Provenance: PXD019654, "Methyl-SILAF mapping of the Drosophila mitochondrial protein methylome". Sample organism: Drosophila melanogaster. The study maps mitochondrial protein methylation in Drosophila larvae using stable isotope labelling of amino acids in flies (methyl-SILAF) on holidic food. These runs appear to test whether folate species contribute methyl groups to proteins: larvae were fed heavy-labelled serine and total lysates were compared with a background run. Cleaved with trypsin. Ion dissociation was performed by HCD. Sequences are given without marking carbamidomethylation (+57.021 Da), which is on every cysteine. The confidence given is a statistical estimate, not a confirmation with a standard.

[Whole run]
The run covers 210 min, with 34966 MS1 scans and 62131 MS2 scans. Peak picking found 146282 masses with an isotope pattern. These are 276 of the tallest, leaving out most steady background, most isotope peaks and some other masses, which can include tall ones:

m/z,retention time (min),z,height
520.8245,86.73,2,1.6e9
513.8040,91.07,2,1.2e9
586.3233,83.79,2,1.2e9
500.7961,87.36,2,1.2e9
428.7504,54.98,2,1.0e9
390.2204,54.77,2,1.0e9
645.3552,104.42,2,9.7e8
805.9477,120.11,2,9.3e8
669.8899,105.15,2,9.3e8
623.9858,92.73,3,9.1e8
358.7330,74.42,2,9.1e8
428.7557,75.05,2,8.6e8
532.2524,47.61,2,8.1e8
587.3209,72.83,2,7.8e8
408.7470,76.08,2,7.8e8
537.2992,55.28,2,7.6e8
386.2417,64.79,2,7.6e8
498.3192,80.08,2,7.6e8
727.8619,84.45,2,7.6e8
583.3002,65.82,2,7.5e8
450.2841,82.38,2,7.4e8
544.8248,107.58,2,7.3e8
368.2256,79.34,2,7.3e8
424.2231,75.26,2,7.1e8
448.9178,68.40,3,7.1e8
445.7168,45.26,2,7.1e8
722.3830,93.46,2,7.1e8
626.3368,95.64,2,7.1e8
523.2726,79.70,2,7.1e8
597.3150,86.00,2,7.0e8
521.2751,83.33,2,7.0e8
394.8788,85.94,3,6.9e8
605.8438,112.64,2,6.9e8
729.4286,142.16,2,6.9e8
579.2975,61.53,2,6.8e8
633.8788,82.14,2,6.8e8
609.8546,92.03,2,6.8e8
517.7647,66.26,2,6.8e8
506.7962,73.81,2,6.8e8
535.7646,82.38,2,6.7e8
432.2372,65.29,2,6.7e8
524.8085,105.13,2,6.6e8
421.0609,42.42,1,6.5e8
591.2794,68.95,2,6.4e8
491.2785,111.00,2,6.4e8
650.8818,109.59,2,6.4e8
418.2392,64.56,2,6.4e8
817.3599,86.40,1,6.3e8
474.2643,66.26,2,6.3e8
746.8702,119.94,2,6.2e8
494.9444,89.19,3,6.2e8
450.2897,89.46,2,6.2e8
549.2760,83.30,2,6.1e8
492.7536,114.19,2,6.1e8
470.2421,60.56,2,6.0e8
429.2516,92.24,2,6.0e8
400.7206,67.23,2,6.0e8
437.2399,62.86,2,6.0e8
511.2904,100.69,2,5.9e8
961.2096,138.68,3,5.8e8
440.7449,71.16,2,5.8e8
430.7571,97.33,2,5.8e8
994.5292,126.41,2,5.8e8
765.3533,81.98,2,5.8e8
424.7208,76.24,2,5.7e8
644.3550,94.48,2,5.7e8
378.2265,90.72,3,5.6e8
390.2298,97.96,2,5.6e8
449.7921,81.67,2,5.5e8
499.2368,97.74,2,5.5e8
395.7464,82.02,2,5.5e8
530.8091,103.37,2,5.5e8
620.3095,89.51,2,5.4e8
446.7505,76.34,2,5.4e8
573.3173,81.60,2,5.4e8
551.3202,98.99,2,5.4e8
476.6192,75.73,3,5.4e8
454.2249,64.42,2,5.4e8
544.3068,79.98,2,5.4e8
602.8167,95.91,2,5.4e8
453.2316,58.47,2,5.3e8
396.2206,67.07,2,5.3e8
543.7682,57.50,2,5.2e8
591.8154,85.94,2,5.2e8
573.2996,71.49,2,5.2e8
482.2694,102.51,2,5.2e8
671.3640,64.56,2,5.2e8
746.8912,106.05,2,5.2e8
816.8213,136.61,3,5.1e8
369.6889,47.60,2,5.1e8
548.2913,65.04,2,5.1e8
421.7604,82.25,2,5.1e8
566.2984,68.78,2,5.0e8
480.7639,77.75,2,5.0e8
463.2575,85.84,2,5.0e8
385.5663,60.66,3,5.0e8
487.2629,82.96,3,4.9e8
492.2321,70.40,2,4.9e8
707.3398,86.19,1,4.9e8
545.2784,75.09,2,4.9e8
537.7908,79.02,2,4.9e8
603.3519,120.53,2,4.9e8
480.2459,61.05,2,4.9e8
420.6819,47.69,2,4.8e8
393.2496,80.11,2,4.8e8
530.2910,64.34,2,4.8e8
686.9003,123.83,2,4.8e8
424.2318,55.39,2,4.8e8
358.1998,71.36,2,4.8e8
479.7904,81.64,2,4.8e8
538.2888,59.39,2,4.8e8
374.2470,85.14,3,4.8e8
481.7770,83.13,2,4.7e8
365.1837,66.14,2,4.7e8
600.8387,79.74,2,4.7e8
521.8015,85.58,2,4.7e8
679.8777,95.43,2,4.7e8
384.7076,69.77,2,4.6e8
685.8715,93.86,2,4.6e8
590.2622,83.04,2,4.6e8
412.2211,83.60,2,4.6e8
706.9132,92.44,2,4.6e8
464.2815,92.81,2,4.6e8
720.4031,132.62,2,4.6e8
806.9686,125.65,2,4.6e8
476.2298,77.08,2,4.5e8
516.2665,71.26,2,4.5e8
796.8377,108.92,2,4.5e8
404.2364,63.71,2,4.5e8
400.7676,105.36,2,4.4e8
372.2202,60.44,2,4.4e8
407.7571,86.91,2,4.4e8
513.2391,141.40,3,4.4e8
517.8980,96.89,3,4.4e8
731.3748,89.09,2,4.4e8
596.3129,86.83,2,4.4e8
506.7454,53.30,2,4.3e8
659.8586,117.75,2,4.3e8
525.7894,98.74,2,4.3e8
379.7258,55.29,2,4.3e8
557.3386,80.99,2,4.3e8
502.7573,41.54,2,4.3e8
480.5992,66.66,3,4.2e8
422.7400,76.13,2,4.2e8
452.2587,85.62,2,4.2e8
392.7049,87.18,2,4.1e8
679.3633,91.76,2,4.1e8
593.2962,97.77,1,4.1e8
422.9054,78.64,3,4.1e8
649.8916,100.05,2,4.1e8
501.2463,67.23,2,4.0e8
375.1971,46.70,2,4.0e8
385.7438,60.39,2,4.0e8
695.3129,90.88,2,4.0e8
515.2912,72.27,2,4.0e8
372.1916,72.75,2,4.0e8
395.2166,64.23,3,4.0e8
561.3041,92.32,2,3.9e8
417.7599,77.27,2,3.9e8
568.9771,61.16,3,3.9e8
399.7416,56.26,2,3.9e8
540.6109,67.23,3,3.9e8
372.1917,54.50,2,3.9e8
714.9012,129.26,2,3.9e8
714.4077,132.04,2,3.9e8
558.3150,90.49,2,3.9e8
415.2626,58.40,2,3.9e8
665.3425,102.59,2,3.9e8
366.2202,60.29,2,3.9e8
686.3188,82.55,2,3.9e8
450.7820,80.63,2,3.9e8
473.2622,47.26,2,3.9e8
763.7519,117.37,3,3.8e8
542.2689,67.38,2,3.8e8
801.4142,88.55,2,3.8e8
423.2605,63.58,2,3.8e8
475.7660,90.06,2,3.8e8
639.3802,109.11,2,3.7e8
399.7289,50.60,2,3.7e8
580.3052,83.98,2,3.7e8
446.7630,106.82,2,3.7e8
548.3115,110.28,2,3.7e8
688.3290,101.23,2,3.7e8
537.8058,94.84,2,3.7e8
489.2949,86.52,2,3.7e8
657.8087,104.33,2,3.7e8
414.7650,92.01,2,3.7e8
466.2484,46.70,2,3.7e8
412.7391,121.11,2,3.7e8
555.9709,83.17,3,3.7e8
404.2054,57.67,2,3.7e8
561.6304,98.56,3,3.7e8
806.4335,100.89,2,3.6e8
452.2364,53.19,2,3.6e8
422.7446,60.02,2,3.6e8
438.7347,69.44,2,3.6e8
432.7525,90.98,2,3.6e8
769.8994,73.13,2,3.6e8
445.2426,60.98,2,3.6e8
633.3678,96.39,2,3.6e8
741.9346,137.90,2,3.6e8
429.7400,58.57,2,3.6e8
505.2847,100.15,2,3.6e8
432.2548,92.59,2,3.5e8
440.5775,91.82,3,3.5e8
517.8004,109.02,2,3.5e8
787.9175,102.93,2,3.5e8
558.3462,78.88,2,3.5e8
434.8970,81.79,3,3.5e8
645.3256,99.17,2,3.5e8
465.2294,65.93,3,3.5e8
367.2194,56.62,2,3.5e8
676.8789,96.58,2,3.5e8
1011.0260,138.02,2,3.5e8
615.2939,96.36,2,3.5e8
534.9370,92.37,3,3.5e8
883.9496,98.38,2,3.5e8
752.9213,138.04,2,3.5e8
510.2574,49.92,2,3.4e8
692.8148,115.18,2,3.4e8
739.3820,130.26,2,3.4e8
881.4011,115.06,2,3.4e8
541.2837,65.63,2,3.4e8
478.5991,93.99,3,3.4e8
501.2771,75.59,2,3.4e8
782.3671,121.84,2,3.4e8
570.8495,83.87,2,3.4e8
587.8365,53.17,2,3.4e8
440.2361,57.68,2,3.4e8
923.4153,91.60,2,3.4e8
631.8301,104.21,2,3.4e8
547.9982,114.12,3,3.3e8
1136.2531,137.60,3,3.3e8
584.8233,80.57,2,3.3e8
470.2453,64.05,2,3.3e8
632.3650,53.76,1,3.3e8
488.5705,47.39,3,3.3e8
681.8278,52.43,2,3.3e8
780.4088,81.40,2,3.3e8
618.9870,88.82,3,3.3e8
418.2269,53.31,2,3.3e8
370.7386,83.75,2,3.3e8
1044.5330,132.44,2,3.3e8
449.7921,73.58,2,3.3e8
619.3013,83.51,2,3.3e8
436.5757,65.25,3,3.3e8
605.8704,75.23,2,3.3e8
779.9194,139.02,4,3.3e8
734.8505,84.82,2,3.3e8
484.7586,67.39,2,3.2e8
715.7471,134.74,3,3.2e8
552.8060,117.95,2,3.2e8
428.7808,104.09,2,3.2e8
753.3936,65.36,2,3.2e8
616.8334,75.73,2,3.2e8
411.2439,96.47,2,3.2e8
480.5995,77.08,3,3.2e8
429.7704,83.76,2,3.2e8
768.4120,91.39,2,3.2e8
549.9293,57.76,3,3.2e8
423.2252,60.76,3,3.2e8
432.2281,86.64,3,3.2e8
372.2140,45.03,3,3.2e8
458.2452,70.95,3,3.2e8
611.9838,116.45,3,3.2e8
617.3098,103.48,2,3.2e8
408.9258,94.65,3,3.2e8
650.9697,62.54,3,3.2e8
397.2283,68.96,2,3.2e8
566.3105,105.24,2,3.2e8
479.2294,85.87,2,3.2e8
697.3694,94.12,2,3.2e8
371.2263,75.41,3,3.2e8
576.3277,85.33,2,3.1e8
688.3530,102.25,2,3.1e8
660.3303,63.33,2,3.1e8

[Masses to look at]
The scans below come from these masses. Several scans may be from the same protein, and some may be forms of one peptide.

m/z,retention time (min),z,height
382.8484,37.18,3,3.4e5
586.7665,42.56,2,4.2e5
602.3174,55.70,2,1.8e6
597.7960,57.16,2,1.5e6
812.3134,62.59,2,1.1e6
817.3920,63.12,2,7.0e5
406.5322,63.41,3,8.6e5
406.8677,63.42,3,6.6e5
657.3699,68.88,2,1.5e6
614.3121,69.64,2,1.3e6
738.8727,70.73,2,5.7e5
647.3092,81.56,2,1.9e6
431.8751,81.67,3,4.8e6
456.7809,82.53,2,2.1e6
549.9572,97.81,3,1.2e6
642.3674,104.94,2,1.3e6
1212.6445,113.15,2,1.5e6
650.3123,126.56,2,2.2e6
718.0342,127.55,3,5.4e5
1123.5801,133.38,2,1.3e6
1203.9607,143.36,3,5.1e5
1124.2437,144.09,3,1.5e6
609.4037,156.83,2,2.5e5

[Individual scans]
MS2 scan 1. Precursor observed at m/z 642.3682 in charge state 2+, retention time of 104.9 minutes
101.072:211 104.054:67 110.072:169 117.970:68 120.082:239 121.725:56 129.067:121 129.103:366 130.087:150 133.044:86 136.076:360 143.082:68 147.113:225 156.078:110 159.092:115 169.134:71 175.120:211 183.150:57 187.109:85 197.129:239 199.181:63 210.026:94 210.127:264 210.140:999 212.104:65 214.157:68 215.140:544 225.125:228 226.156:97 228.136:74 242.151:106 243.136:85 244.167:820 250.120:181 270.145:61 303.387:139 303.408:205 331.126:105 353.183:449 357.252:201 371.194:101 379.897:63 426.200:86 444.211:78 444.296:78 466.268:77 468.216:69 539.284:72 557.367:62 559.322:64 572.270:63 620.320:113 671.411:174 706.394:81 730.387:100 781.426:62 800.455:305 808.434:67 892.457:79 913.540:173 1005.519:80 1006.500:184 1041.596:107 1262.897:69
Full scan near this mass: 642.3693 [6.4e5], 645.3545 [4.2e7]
First choice: EIQLENSILPK
Certainty: 99%
Protein: Transport and Golgi organization protein 11 (Tango11, Q961C9)
Annotation: imm Q = 101.072, y1-H2O = 129.103, y1-NH3 = 130.087, y1 = 147.113, a2 = 215.140, b2-H2O = 225.125, y2-H2O = 226.156, b2 = 243.136, y2 = 244.167, int(ENS) = 331.126, b3-H2O = 353.183, y3 = 357.252, b3 = 371.194, int(LENS) = 444.211, b4-H2O = 466.268, y5 = 557.367, y6 = 671.411, y7 = 800.455, y8 = 913.540, y9 = 1041.596

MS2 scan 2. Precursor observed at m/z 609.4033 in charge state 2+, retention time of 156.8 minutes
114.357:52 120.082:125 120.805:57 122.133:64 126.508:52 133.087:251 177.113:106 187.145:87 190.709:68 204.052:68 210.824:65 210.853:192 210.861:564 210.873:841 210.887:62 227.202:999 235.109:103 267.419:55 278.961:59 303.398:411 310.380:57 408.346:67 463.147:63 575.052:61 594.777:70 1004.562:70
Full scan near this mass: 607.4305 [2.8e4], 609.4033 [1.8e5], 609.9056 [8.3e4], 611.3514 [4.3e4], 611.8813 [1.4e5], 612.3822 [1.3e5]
First choice: unidentified

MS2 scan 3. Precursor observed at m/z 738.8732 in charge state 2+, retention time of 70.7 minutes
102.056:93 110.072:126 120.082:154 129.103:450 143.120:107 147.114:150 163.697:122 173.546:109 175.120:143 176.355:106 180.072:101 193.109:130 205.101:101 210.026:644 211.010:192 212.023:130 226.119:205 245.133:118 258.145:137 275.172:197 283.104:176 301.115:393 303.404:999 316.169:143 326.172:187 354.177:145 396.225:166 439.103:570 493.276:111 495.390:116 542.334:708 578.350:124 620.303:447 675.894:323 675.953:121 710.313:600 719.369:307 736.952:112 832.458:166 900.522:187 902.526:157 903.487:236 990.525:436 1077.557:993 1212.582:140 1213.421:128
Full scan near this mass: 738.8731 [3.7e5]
First choice: EGNVSSALVTTNER
Certainty: 99%
Protein: Uncharacterized protein, isoform A (Dmel\CG3164, Q8IPV3)
Annotation: a1 = 102.056, y1 = 175.120, b3-H2O = 283.104, b3 = 301.115, y5 = 620.303, y6 = 719.369, y7 = 832.458, y8 = 903.487, y9 = 990.525, y10 = 1077.557

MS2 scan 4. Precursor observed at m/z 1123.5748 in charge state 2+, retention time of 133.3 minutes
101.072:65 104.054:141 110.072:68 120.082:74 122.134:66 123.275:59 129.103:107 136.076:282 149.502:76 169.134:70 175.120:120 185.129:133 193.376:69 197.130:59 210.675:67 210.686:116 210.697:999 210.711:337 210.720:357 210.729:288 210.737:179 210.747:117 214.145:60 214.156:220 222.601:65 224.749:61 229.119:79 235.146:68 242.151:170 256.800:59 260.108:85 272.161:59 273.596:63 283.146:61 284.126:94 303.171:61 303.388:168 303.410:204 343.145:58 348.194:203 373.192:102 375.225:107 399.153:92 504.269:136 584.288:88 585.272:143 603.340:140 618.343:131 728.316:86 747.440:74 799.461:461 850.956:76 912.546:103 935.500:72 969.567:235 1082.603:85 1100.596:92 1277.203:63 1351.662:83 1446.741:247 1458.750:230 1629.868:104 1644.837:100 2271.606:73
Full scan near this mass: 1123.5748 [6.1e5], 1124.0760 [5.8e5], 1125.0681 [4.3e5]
First choice: QIMQTWTEQMGLPVVEVEK
Certainty: 99%
Protein: glutamyl aminopeptidase (CG32473-RC, C7LAE2)
Annotation: a1 = 101.072, imm M = 104.054, y1-H2O = 129.103, a2 = 214.156, b2 = 242.151, b3 = 373.192, y3 = 375.225, y4 = 504.269, b5-H2O = 584.288, b5-NH3 = 585.272, y5 = 603.340, y7 = 799.461, y8 = 912.546, y9 = 969.567, y10-H2O = 1082.603, y13 = 1458.750, y14 = 1644.837

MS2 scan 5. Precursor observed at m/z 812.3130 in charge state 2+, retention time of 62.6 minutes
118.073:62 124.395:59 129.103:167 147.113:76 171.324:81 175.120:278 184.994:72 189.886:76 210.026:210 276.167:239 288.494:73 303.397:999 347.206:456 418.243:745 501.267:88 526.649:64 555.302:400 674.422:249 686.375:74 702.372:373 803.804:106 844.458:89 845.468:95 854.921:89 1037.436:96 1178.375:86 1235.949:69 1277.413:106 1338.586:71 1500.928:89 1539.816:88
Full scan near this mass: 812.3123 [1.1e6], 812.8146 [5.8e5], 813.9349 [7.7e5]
First choice: unassigned

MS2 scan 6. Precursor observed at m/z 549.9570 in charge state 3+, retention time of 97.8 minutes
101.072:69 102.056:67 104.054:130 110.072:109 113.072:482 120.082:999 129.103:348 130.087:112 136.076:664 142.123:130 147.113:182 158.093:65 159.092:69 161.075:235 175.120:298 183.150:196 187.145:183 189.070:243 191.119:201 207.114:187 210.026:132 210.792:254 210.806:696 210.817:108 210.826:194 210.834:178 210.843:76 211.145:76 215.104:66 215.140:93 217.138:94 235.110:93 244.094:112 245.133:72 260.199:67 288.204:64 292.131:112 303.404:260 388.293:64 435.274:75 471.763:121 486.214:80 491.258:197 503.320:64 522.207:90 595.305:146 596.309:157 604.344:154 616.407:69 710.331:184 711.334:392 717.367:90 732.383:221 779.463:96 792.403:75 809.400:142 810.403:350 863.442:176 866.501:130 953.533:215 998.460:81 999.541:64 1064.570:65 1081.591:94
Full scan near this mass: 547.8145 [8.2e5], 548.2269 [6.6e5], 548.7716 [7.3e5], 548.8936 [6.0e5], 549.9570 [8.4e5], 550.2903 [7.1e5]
First choice: ITGMYQSSYLDKLK at M+1
Certainty: 99%
Protein: glutamyl aminopeptidase (CG32473-RC, C7LAE2)
Annotation: imm Q = 101.072, imm M = 104.054, y1-H2O = 129.103, y1-NH3 = 130.087, imm Y = 136.076, y1 = 147.113, a2 = 187.145, b2 = 215.140, y2 = 260.199, y3 = 388.293, y4 = 503.320, y5 = 616.407, y6 = 779.463, y7 = 866.501, y8 = 953.533, y9-NH3 = 1064.570, y9 = 1081.591

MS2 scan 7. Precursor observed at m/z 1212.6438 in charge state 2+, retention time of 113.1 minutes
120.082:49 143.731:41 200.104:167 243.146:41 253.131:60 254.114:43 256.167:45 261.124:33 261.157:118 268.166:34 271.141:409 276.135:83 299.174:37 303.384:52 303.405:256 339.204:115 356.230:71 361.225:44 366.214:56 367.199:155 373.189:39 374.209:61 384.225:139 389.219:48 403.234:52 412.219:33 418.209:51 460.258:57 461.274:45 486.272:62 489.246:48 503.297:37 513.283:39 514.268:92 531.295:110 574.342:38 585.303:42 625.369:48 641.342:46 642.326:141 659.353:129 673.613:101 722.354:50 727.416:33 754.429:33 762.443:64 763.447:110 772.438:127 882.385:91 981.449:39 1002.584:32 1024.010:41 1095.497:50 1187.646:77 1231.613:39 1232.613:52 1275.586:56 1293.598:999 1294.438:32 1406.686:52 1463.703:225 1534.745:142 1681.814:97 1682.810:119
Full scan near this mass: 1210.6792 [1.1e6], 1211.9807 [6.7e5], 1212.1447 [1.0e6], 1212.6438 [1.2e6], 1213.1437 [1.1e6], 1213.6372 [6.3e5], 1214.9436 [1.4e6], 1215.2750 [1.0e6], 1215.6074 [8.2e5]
First choice: no confident match

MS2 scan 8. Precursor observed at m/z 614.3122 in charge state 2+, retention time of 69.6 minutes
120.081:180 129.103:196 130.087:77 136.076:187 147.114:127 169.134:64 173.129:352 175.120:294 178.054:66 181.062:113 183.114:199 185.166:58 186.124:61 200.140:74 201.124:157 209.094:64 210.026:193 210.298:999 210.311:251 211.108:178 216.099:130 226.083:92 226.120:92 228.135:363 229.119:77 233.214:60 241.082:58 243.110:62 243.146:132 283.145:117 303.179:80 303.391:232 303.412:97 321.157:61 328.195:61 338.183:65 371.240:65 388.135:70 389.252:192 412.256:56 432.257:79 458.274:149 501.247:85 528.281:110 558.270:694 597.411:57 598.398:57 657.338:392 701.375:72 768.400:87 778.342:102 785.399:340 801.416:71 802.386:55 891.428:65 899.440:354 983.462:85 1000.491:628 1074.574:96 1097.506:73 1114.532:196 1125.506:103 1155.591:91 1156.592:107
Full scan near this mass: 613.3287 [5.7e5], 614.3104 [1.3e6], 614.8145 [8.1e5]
First choice: INTNQVGYYR
Certainty: 99%
Protein: glutamyl aminopeptidase (CG32473-RC, C7LAE2)
Annotation: imm Y = 136.076, y1 = 175.120, a2 = 200.140, b2-NH3 = 211.108, b2 = 228.135, y2-NH3 = 321.157, y2 = 338.183, y3 = 501.247, y4 = 558.270, y5 = 657.338, y6 = 785.399, y7 = 899.440, y8-NH3 = 983.462, y8 = 1000.491, y9-NH3 = 1097.506, y9 = 1114.532

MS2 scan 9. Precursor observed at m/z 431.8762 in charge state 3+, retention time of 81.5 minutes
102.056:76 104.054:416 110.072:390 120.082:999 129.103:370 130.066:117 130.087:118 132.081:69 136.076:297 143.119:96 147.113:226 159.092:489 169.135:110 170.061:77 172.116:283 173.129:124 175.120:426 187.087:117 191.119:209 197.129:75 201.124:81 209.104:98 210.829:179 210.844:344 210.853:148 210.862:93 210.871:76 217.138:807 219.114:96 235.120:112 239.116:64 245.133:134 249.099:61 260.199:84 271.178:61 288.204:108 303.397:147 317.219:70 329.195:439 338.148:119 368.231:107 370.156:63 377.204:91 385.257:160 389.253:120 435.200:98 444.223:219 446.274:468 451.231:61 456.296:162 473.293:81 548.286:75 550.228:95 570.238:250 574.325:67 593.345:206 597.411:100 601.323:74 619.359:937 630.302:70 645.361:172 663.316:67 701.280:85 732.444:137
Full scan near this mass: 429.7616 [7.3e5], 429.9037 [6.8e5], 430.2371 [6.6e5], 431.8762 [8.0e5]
First choice: MTHAEMFGTIR
Certainty: 99%
Protein: Solute carrier family 25 protein Shawn (Shawn, Q9VWG0)
Annotation: imm E = 102.056, imm M = 104.054, imm H = 110.072, imm F = 120.082, y1 = 175.120, y2-NH3 = 271.178, y2 = 288.204, int(HAE) = 338.148, b3 = 370.156, y3 = 389.253, y4 = 446.274, b5 = 570.238, y5 = 593.345, b6 = 701.280
Looks chimeric with: DPHAELWDGPR, 3+, precursor 431.54. Ions: y3 = 329.195, y4 = 444.223, b5 = 550.228, y5 = 630.302, b6 = 663.316

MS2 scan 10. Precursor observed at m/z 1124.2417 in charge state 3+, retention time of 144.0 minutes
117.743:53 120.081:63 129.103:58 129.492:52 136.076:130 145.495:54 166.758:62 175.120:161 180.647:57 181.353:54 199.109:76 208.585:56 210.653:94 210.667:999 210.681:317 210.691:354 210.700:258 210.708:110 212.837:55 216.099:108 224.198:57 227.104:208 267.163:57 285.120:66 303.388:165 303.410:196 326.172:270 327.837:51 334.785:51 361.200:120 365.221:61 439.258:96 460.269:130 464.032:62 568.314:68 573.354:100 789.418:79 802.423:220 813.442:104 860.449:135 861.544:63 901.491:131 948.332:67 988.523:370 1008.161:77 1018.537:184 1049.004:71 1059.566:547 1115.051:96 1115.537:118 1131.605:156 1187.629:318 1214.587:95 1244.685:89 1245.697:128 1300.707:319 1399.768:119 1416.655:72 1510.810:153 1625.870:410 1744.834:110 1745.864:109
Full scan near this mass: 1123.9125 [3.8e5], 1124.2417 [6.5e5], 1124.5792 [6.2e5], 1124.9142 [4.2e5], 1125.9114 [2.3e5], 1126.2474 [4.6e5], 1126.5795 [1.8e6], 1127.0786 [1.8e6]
First choice: GDYTQVVNHLSMASQLPEVLQASVNDIVWR at M+1
Certainty: 90%
Protein: Phosphatidate cytidylyltransferase, mitochondrial (CG33331, Q8INF2)
Annotation: imm Y = 136.076, y1 = 175.120, int(PEV) = 326.172, y2 = 361.200, int(LPEV) = 439.258, y3 = 460.269, y4 = 573.354, y6 = 802.423, y14++ = 813.442, y7 = 901.491, y8 = 988.523, y9 = 1059.566, y10 = 1187.629, b11 = 1214.587, y11 = 1300.707, y12 = 1399.768, b13 = 1416.655, y13-H2O = 1510.810, y14 = 1625.870, b16 = 1744.834

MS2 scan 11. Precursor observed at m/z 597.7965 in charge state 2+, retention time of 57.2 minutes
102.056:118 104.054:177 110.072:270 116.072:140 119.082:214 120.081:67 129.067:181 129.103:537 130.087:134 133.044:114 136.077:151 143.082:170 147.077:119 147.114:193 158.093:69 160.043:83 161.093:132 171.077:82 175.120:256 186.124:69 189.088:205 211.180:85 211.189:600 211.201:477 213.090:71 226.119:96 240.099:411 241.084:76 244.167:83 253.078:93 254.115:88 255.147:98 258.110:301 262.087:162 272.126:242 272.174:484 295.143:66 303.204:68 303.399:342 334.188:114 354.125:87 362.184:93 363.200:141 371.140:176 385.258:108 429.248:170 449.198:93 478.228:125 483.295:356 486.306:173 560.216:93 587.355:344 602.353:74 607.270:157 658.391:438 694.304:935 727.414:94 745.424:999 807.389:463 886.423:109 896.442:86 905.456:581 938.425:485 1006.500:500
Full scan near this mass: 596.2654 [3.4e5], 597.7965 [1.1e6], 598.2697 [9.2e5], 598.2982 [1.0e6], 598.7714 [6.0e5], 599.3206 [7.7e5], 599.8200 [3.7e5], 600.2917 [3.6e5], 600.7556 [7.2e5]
First choice: STTCSATTLPR
Certainty: 99%
Protein: Isoform 2 of Calcium uniporter protein, mitochondrial (MCU, Q8IQ70-2)
Annotation: imm C(cam) = 133.044, y1-NH3 = 158.093, a2 = 161.093, b2-H2O = 171.077, y1 = 175.120, b2 = 189.088, y2-NH3 = 255.147, b3-H2O = 272.126, y2 = 272.174, y3 = 385.258, y4 = 486.306, y5 = 587.355, y6 = 658.391, y7-H2O = 727.414, y7 = 745.424, y8 = 905.456, y9 = 1006.500

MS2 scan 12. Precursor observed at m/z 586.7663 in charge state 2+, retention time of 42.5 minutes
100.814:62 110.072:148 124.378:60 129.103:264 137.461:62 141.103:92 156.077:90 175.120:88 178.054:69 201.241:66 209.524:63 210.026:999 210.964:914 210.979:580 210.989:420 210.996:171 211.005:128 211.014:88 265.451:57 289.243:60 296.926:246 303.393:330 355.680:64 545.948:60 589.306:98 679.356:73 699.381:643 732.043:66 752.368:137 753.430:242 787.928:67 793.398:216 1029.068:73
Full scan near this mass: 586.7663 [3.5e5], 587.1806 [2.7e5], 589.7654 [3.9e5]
First choice: unassigned

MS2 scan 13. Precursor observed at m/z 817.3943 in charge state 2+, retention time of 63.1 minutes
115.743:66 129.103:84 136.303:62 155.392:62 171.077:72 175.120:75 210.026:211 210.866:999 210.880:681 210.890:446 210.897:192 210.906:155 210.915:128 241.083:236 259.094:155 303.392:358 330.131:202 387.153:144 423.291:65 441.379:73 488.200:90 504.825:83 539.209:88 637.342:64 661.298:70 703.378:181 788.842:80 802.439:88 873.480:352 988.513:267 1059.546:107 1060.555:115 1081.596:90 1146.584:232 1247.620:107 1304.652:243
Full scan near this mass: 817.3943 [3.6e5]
First choice: [Acetyl]-SEAGTSADAVAAEKER
Certainty: 99%
Protein: Transmembrane protein 242 (B8Q854)
Annotation: y1 = 175.120, b2-H2O = 241.083, b2 = 259.094, b3 = 330.131, b4 = 387.153, b5 = 488.200, y6 = 703.378, y7 = 802.439, y8 = 873.480, y9 = 988.513, y10 = 1059.546, y10 M+1 = 1060.555, y11 = 1146.584, y12 = 1247.620, y13 = 1304.652

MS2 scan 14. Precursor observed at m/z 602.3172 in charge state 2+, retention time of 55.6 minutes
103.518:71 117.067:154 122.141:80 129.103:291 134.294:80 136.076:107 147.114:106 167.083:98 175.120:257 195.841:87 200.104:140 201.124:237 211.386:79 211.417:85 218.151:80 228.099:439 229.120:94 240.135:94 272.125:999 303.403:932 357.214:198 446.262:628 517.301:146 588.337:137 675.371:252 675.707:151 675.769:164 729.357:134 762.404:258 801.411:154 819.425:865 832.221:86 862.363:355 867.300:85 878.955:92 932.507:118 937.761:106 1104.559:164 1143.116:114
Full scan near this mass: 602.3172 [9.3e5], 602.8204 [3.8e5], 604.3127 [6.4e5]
First choice: unknown

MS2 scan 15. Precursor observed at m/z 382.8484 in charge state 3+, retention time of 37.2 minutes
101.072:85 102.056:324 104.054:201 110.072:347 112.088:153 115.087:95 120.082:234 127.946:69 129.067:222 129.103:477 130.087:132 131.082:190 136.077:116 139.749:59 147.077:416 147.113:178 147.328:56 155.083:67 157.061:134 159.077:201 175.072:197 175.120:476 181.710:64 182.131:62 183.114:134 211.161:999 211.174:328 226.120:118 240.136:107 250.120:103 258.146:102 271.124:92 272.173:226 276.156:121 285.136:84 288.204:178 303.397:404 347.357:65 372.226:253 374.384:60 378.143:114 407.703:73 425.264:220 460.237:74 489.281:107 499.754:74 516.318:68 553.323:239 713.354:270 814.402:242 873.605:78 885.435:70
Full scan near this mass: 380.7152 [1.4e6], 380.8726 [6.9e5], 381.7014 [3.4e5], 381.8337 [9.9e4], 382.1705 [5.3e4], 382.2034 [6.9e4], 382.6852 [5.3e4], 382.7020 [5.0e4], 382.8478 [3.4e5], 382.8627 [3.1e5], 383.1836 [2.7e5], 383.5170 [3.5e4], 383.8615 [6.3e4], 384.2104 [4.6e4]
First choice: SSSATCQHLR
Certainty: 90%
Protein: Phosphatidate cytidylyltransferase, mitochondrial (CG33331, Q8INF2)
Annotation: imm Q = 101.072, imm H = 110.072, imm R-NH3 = 112.088, a2 = 147.077, b2-H2O = 157.061, b2 = 175.072, y1 = 175.120, y2 = 288.204, y6++ = 407.703, y3 = 425.264, y4 = 553.323, y5 = 713.354, y6 = 814.402, y7 = 885.435

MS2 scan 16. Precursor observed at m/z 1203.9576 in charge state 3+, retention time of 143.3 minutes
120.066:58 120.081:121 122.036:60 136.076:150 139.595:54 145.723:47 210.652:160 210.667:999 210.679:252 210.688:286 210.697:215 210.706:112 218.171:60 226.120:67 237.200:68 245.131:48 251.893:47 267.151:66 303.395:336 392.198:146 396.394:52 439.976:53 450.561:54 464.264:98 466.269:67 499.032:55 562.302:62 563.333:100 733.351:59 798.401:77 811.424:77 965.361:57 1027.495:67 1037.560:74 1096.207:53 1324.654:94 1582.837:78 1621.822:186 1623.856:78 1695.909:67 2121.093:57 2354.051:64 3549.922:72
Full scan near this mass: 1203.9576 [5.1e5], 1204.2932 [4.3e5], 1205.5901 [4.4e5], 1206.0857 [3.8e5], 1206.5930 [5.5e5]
First choice: VHNIVSPQINDFFALYQPSLGQLSDYVAVNMK at M+2
Certainty: 60%
Protein: Phosphatidate cytidylyltransferase, mitochondrial (CG33331, Q8INF2), if the peptide is right
Annotation: imm F = 120.081, imm Y = 136.076, y3 = 392.198, b4 = 464.264, y5 = 562.302, b5 = 563.333, y15++ = 811.424, y12 = 1324.654, y15 = 1621.822, b15 = 1695.909

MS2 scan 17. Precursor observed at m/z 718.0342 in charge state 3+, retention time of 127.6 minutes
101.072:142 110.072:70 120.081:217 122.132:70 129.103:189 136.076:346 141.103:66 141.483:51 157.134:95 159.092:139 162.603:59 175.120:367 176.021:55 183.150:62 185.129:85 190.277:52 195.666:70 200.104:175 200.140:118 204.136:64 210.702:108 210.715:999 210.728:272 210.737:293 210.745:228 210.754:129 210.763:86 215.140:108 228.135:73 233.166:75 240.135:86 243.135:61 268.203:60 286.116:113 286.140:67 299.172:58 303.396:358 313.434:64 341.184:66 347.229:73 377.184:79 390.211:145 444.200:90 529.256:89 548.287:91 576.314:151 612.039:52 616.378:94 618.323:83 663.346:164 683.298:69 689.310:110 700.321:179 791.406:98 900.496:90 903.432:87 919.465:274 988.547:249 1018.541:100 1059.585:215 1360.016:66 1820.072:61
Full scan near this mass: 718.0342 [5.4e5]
First choice: AQVGEWLANYVQQSSVTNR at M+2
Certainty: 98%
Protein: glutamyl aminopeptidase (CG32473-RC, C7LAE2)
Annotation: imm Q = 101.072, imm Y = 136.076, imm W = 159.092, y1 = 175.120, b2 = 200.104, int(VGE) = 286.140, b3 = 299.172, int(NYV) = 377.184, y3 = 390.211, y5 = 576.314, y6 = 663.346, y7 = 791.406, y8 = 919.465, y9 = 1018.541

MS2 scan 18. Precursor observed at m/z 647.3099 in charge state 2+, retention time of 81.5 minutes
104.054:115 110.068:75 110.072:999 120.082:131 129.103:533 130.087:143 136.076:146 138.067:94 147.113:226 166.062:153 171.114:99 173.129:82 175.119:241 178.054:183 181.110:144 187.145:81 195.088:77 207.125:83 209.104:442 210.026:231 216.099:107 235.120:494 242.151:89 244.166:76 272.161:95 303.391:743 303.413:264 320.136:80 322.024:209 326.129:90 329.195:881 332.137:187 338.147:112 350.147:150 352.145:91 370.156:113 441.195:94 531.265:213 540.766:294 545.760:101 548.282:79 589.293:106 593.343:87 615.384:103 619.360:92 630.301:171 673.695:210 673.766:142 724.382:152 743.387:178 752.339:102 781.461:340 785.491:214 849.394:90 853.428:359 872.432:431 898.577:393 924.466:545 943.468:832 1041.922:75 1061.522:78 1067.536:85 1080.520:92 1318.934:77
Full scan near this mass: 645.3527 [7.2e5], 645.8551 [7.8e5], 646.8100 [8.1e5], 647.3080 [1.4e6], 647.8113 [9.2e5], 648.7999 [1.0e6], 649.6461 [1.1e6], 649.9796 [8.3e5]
Same neutral mass as scan 9, in a different charge state and at about the same time. Recurring here: that scan's b3, y1 and y5.
First choice: MTHAEMFGTIR
Certainty: 98%
Protein: Solute carrier family 25 protein Shawn (Shawn, Q9VWG0)
Annotation: imm M = 104.054, imm H = 110.072, imm F = 120.082, y1 = 175.119, int(GTI) = 272.161, int(HAE-H2O) = 320.136, int(HAE) = 338.147, b3-H2O = 352.145, b3 = 370.156, b4 = 441.195, y9++ = 531.265, y5 = 593.343, y6 = 724.382, y7 = 853.428, y8 = 924.466, y9 = 1061.522
Looks chimeric with: DPHAELWDGPR, 2+, precursor 646.80. Ions: y3 = 329.195, b3 = 350.147, y5 = 630.301, y6 = 743.387, b7 = 849.394, y7 = 872.432, y8 = 943.468, y9 = 1080.520

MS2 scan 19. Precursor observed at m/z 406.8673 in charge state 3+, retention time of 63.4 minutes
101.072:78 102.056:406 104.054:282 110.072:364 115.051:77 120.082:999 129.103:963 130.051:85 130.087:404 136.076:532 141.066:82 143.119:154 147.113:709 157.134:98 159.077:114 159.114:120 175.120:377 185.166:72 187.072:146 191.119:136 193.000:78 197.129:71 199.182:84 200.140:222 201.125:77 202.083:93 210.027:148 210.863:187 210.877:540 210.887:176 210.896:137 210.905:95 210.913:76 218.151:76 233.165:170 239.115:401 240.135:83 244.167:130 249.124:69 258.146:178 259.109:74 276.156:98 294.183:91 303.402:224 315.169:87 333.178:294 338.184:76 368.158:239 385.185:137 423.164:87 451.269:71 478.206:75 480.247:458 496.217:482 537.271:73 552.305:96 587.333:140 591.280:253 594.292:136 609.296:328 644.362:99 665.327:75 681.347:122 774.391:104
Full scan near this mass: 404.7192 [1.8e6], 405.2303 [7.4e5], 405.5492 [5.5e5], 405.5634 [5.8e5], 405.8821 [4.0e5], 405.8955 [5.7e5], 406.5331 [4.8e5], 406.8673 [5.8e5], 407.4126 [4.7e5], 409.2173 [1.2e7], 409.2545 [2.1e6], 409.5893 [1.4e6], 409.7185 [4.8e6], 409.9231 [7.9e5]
First choice: THEQIEFGEK at M+1
Certainty: 99%
Protein: Solute carrier family 25 protein Shawn (Shawn, Q9VWG0)
Annotation: imm Q = 101.072, imm E = 102.056, imm H = 110.072, imm F = 120.082, y1-H2O = 129.103, y1-NH3 = 130.087, y1 = 147.113, int(GE-CO) = 159.077, int(GE) = 187.072, b2 = 239.115, y2-H2O = 258.146, y2 = 276.156, y3-H2O = 315.169, y3 = 333.178, b3 = 368.158, b4-H2O = 478.206, y4 = 480.247, b4 = 496.217, b5 = 609.296

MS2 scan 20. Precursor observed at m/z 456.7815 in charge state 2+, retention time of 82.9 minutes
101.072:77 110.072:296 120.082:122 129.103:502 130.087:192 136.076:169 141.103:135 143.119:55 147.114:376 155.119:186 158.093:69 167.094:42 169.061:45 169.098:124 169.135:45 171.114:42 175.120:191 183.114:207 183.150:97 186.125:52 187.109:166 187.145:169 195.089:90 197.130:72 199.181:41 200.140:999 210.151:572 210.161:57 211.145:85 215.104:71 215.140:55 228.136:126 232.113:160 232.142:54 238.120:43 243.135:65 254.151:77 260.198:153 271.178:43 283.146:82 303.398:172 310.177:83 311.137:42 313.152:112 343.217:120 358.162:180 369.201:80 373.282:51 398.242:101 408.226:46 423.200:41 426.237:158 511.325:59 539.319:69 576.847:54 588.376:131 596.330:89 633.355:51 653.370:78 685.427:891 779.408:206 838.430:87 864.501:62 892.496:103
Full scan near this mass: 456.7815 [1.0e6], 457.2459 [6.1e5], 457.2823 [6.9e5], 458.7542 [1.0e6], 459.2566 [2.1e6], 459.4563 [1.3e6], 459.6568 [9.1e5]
First choice: NIPSAGILK
Certainty: 99%
Protein: Phosphatidate cytidylyltransferase, mitochondrial (CG33331, Q8INF2)
Annotation: y1-H2O = 129.103, y1-NH3 = 130.087, y1 = 147.114, a2 = 200.140, b2 = 228.136, y2 = 260.198, int(PSAG) = 313.152, y7++ = 343.217, y3 = 373.282, int(PSAGI) = 426.237, int(PSAGIL) = 539.319, y6 = 588.376, b7 = 653.370, y7 = 685.427

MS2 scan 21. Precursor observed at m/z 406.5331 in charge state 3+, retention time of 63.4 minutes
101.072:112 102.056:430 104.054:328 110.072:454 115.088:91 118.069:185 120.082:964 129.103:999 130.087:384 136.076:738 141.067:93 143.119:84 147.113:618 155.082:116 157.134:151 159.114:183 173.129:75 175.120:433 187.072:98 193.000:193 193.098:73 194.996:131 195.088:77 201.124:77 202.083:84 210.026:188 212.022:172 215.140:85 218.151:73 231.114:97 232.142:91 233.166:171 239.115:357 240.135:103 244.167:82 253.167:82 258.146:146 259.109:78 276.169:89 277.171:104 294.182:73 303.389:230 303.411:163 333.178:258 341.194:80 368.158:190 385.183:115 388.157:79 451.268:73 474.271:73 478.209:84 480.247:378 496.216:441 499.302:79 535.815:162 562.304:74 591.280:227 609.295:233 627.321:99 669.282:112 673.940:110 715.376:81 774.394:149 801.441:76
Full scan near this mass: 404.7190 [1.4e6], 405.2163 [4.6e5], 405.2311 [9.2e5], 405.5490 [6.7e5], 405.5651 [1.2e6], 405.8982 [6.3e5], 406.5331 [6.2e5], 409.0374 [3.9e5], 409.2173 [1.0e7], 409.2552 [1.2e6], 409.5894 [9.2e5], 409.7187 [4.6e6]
First choice: THEQIEFGEK
Certainty: 99%
Protein: Solute carrier family 25 protein Shawn (Shawn, Q9VWG0)
Annotation: imm Q = 101.072, imm E = 102.056, imm H = 110.072, imm F = 120.082, y1-H2O = 129.103, y1-NH3 = 130.087, y1 = 147.113, b2 = 239.115, y2-H2O = 258.146, y3 = 333.178, b3 = 368.158, b4-H2O = 478.209, y4 = 480.247, b4 = 496.216, precursor++ = 609.295

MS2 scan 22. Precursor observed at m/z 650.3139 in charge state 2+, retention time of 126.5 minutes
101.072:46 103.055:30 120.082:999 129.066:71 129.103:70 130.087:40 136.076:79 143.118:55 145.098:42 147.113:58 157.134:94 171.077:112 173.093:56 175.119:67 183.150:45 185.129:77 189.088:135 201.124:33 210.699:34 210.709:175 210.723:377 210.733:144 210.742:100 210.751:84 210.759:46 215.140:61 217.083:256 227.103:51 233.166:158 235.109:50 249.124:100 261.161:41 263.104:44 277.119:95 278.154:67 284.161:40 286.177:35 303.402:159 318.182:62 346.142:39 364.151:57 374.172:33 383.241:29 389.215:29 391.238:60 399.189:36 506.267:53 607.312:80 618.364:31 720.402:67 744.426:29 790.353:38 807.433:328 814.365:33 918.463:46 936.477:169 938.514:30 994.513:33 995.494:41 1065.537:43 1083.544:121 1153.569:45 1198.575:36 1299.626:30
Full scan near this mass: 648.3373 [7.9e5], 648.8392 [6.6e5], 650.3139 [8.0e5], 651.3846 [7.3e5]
First choice: TDFESLTDLMK
Certainty: 99%
Protein: Transmembrane protein 242 (B8Q854)
Annotation: imm F = 120.082, y1-H2O = 129.103, y1-NH3 = 130.087, y1 = 147.113, a2 = 189.088, int(SL) = 201.124, int(LT) = 215.140, b2 = 217.083, int(DF-CO) = 235.109, int(FE-CO) = 249.124, int(DF) = 263.104, int(FE) = 277.119, y2 = 278.154, b3-H2O = 346.142, b3 = 364.151, y3 = 391.238, y4 = 506.267, y5 = 607.312, y6 = 720.402, y7 = 807.433, y8-H2O = 918.463, y8 = 936.477, y9-H2O = 1065.537, y9 = 1083.544, y10 = 1198.575, precursor = 1299.626

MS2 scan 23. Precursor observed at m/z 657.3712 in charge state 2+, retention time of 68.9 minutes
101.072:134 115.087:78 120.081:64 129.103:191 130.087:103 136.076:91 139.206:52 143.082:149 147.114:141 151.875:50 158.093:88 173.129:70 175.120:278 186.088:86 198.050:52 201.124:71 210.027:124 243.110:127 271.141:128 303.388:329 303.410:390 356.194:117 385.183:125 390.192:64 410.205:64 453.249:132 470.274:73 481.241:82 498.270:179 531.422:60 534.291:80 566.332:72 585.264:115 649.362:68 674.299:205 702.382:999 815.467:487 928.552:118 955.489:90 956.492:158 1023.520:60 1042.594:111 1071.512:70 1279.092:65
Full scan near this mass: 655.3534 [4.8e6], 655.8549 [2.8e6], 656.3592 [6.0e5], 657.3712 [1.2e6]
First choice: none found

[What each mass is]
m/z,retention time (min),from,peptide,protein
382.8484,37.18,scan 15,SSSATCQHLR,CG33331
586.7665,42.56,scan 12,unknown,-
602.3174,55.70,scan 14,unknown,-
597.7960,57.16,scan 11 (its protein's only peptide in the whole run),STTCSATTLPR,MCU (rests on one peptide)
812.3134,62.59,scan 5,unknown,-
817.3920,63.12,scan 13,[Acetyl]-SEAGTSADAVAAEKER,Transmembrane protein 242 (B8Q854)
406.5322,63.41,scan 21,THEQIEFGEK,Shawn
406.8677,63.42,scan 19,THEQIEFGEK at M+1,Shawn
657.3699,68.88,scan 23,unknown,-
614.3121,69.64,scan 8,INTNQVGYYR,glutamyl aminopeptidase (C7LAE2)
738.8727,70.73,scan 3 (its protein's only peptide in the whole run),EGNVSSALVTTNER,"Uncharacterized protein, isoform A (Q8IPV3) (rests on one peptide)"
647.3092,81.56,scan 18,MTHAEMFGTIR,Shawn
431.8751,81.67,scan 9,MTHAEMFGTIR,Shawn
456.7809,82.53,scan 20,NIPSAGILK,CG33331
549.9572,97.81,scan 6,ITGMYQSSYLDKLK at M+1,glutamyl aminopeptidase (C7LAE2)
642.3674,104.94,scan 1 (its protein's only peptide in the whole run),EIQLENSILPK,Tango11 (rests on one peptide)
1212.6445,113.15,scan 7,unknown,-
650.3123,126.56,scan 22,TDFESLTDLMK,Transmembrane protein 242 (B8Q854)
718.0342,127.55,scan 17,AQVGEWLANYVQQSSVTNR at M+2,glutamyl aminopeptidase (C7LAE2)
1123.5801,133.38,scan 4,QIMQTWTEQMGLPVVEVEK,glutamyl aminopeptidase (C7LAE2)
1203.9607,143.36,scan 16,VHNIVSPQINDFFALYQPSLGQLSDYVAVNMK at M+2 (uncertain),"CG33331, if the peptide is right"
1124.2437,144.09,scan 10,GDYTQVVNHLSMASQLPEVLQASVNDIVWR at M+1,CG33331
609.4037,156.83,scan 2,unknown,-

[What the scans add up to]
- Scans 4, 6, 8 and 17: 4 peptides of glutamyl aminopeptidase (CG32473-RC, C7LAE2). These scans cover residues 251-264, 590-608, 679-688 and 1005-1023 of its 1025 residues.
- Scans 9, 18, 19 and 21: 2 peptides of Solute carrier family 25 protein Shawn (Shawn, Q9VWG0). These scans cover residues 214-224 and 297-306 of its 387 residues.
- Scans 10, 15 and 20: 3 peptides of Phosphatidate cytidylyltransferase, mitochondrial (CG33331, Q8INF2). These scans cover residues 254-263, 281-310 and 319-327 of its 342 residues. Scan 16 may belong here too.
- Scans 13 and 22: 2 peptides of Transmembrane protein 242 (B8Q854). These scans cover residues 2-17 and 128-138 of its 146 residues.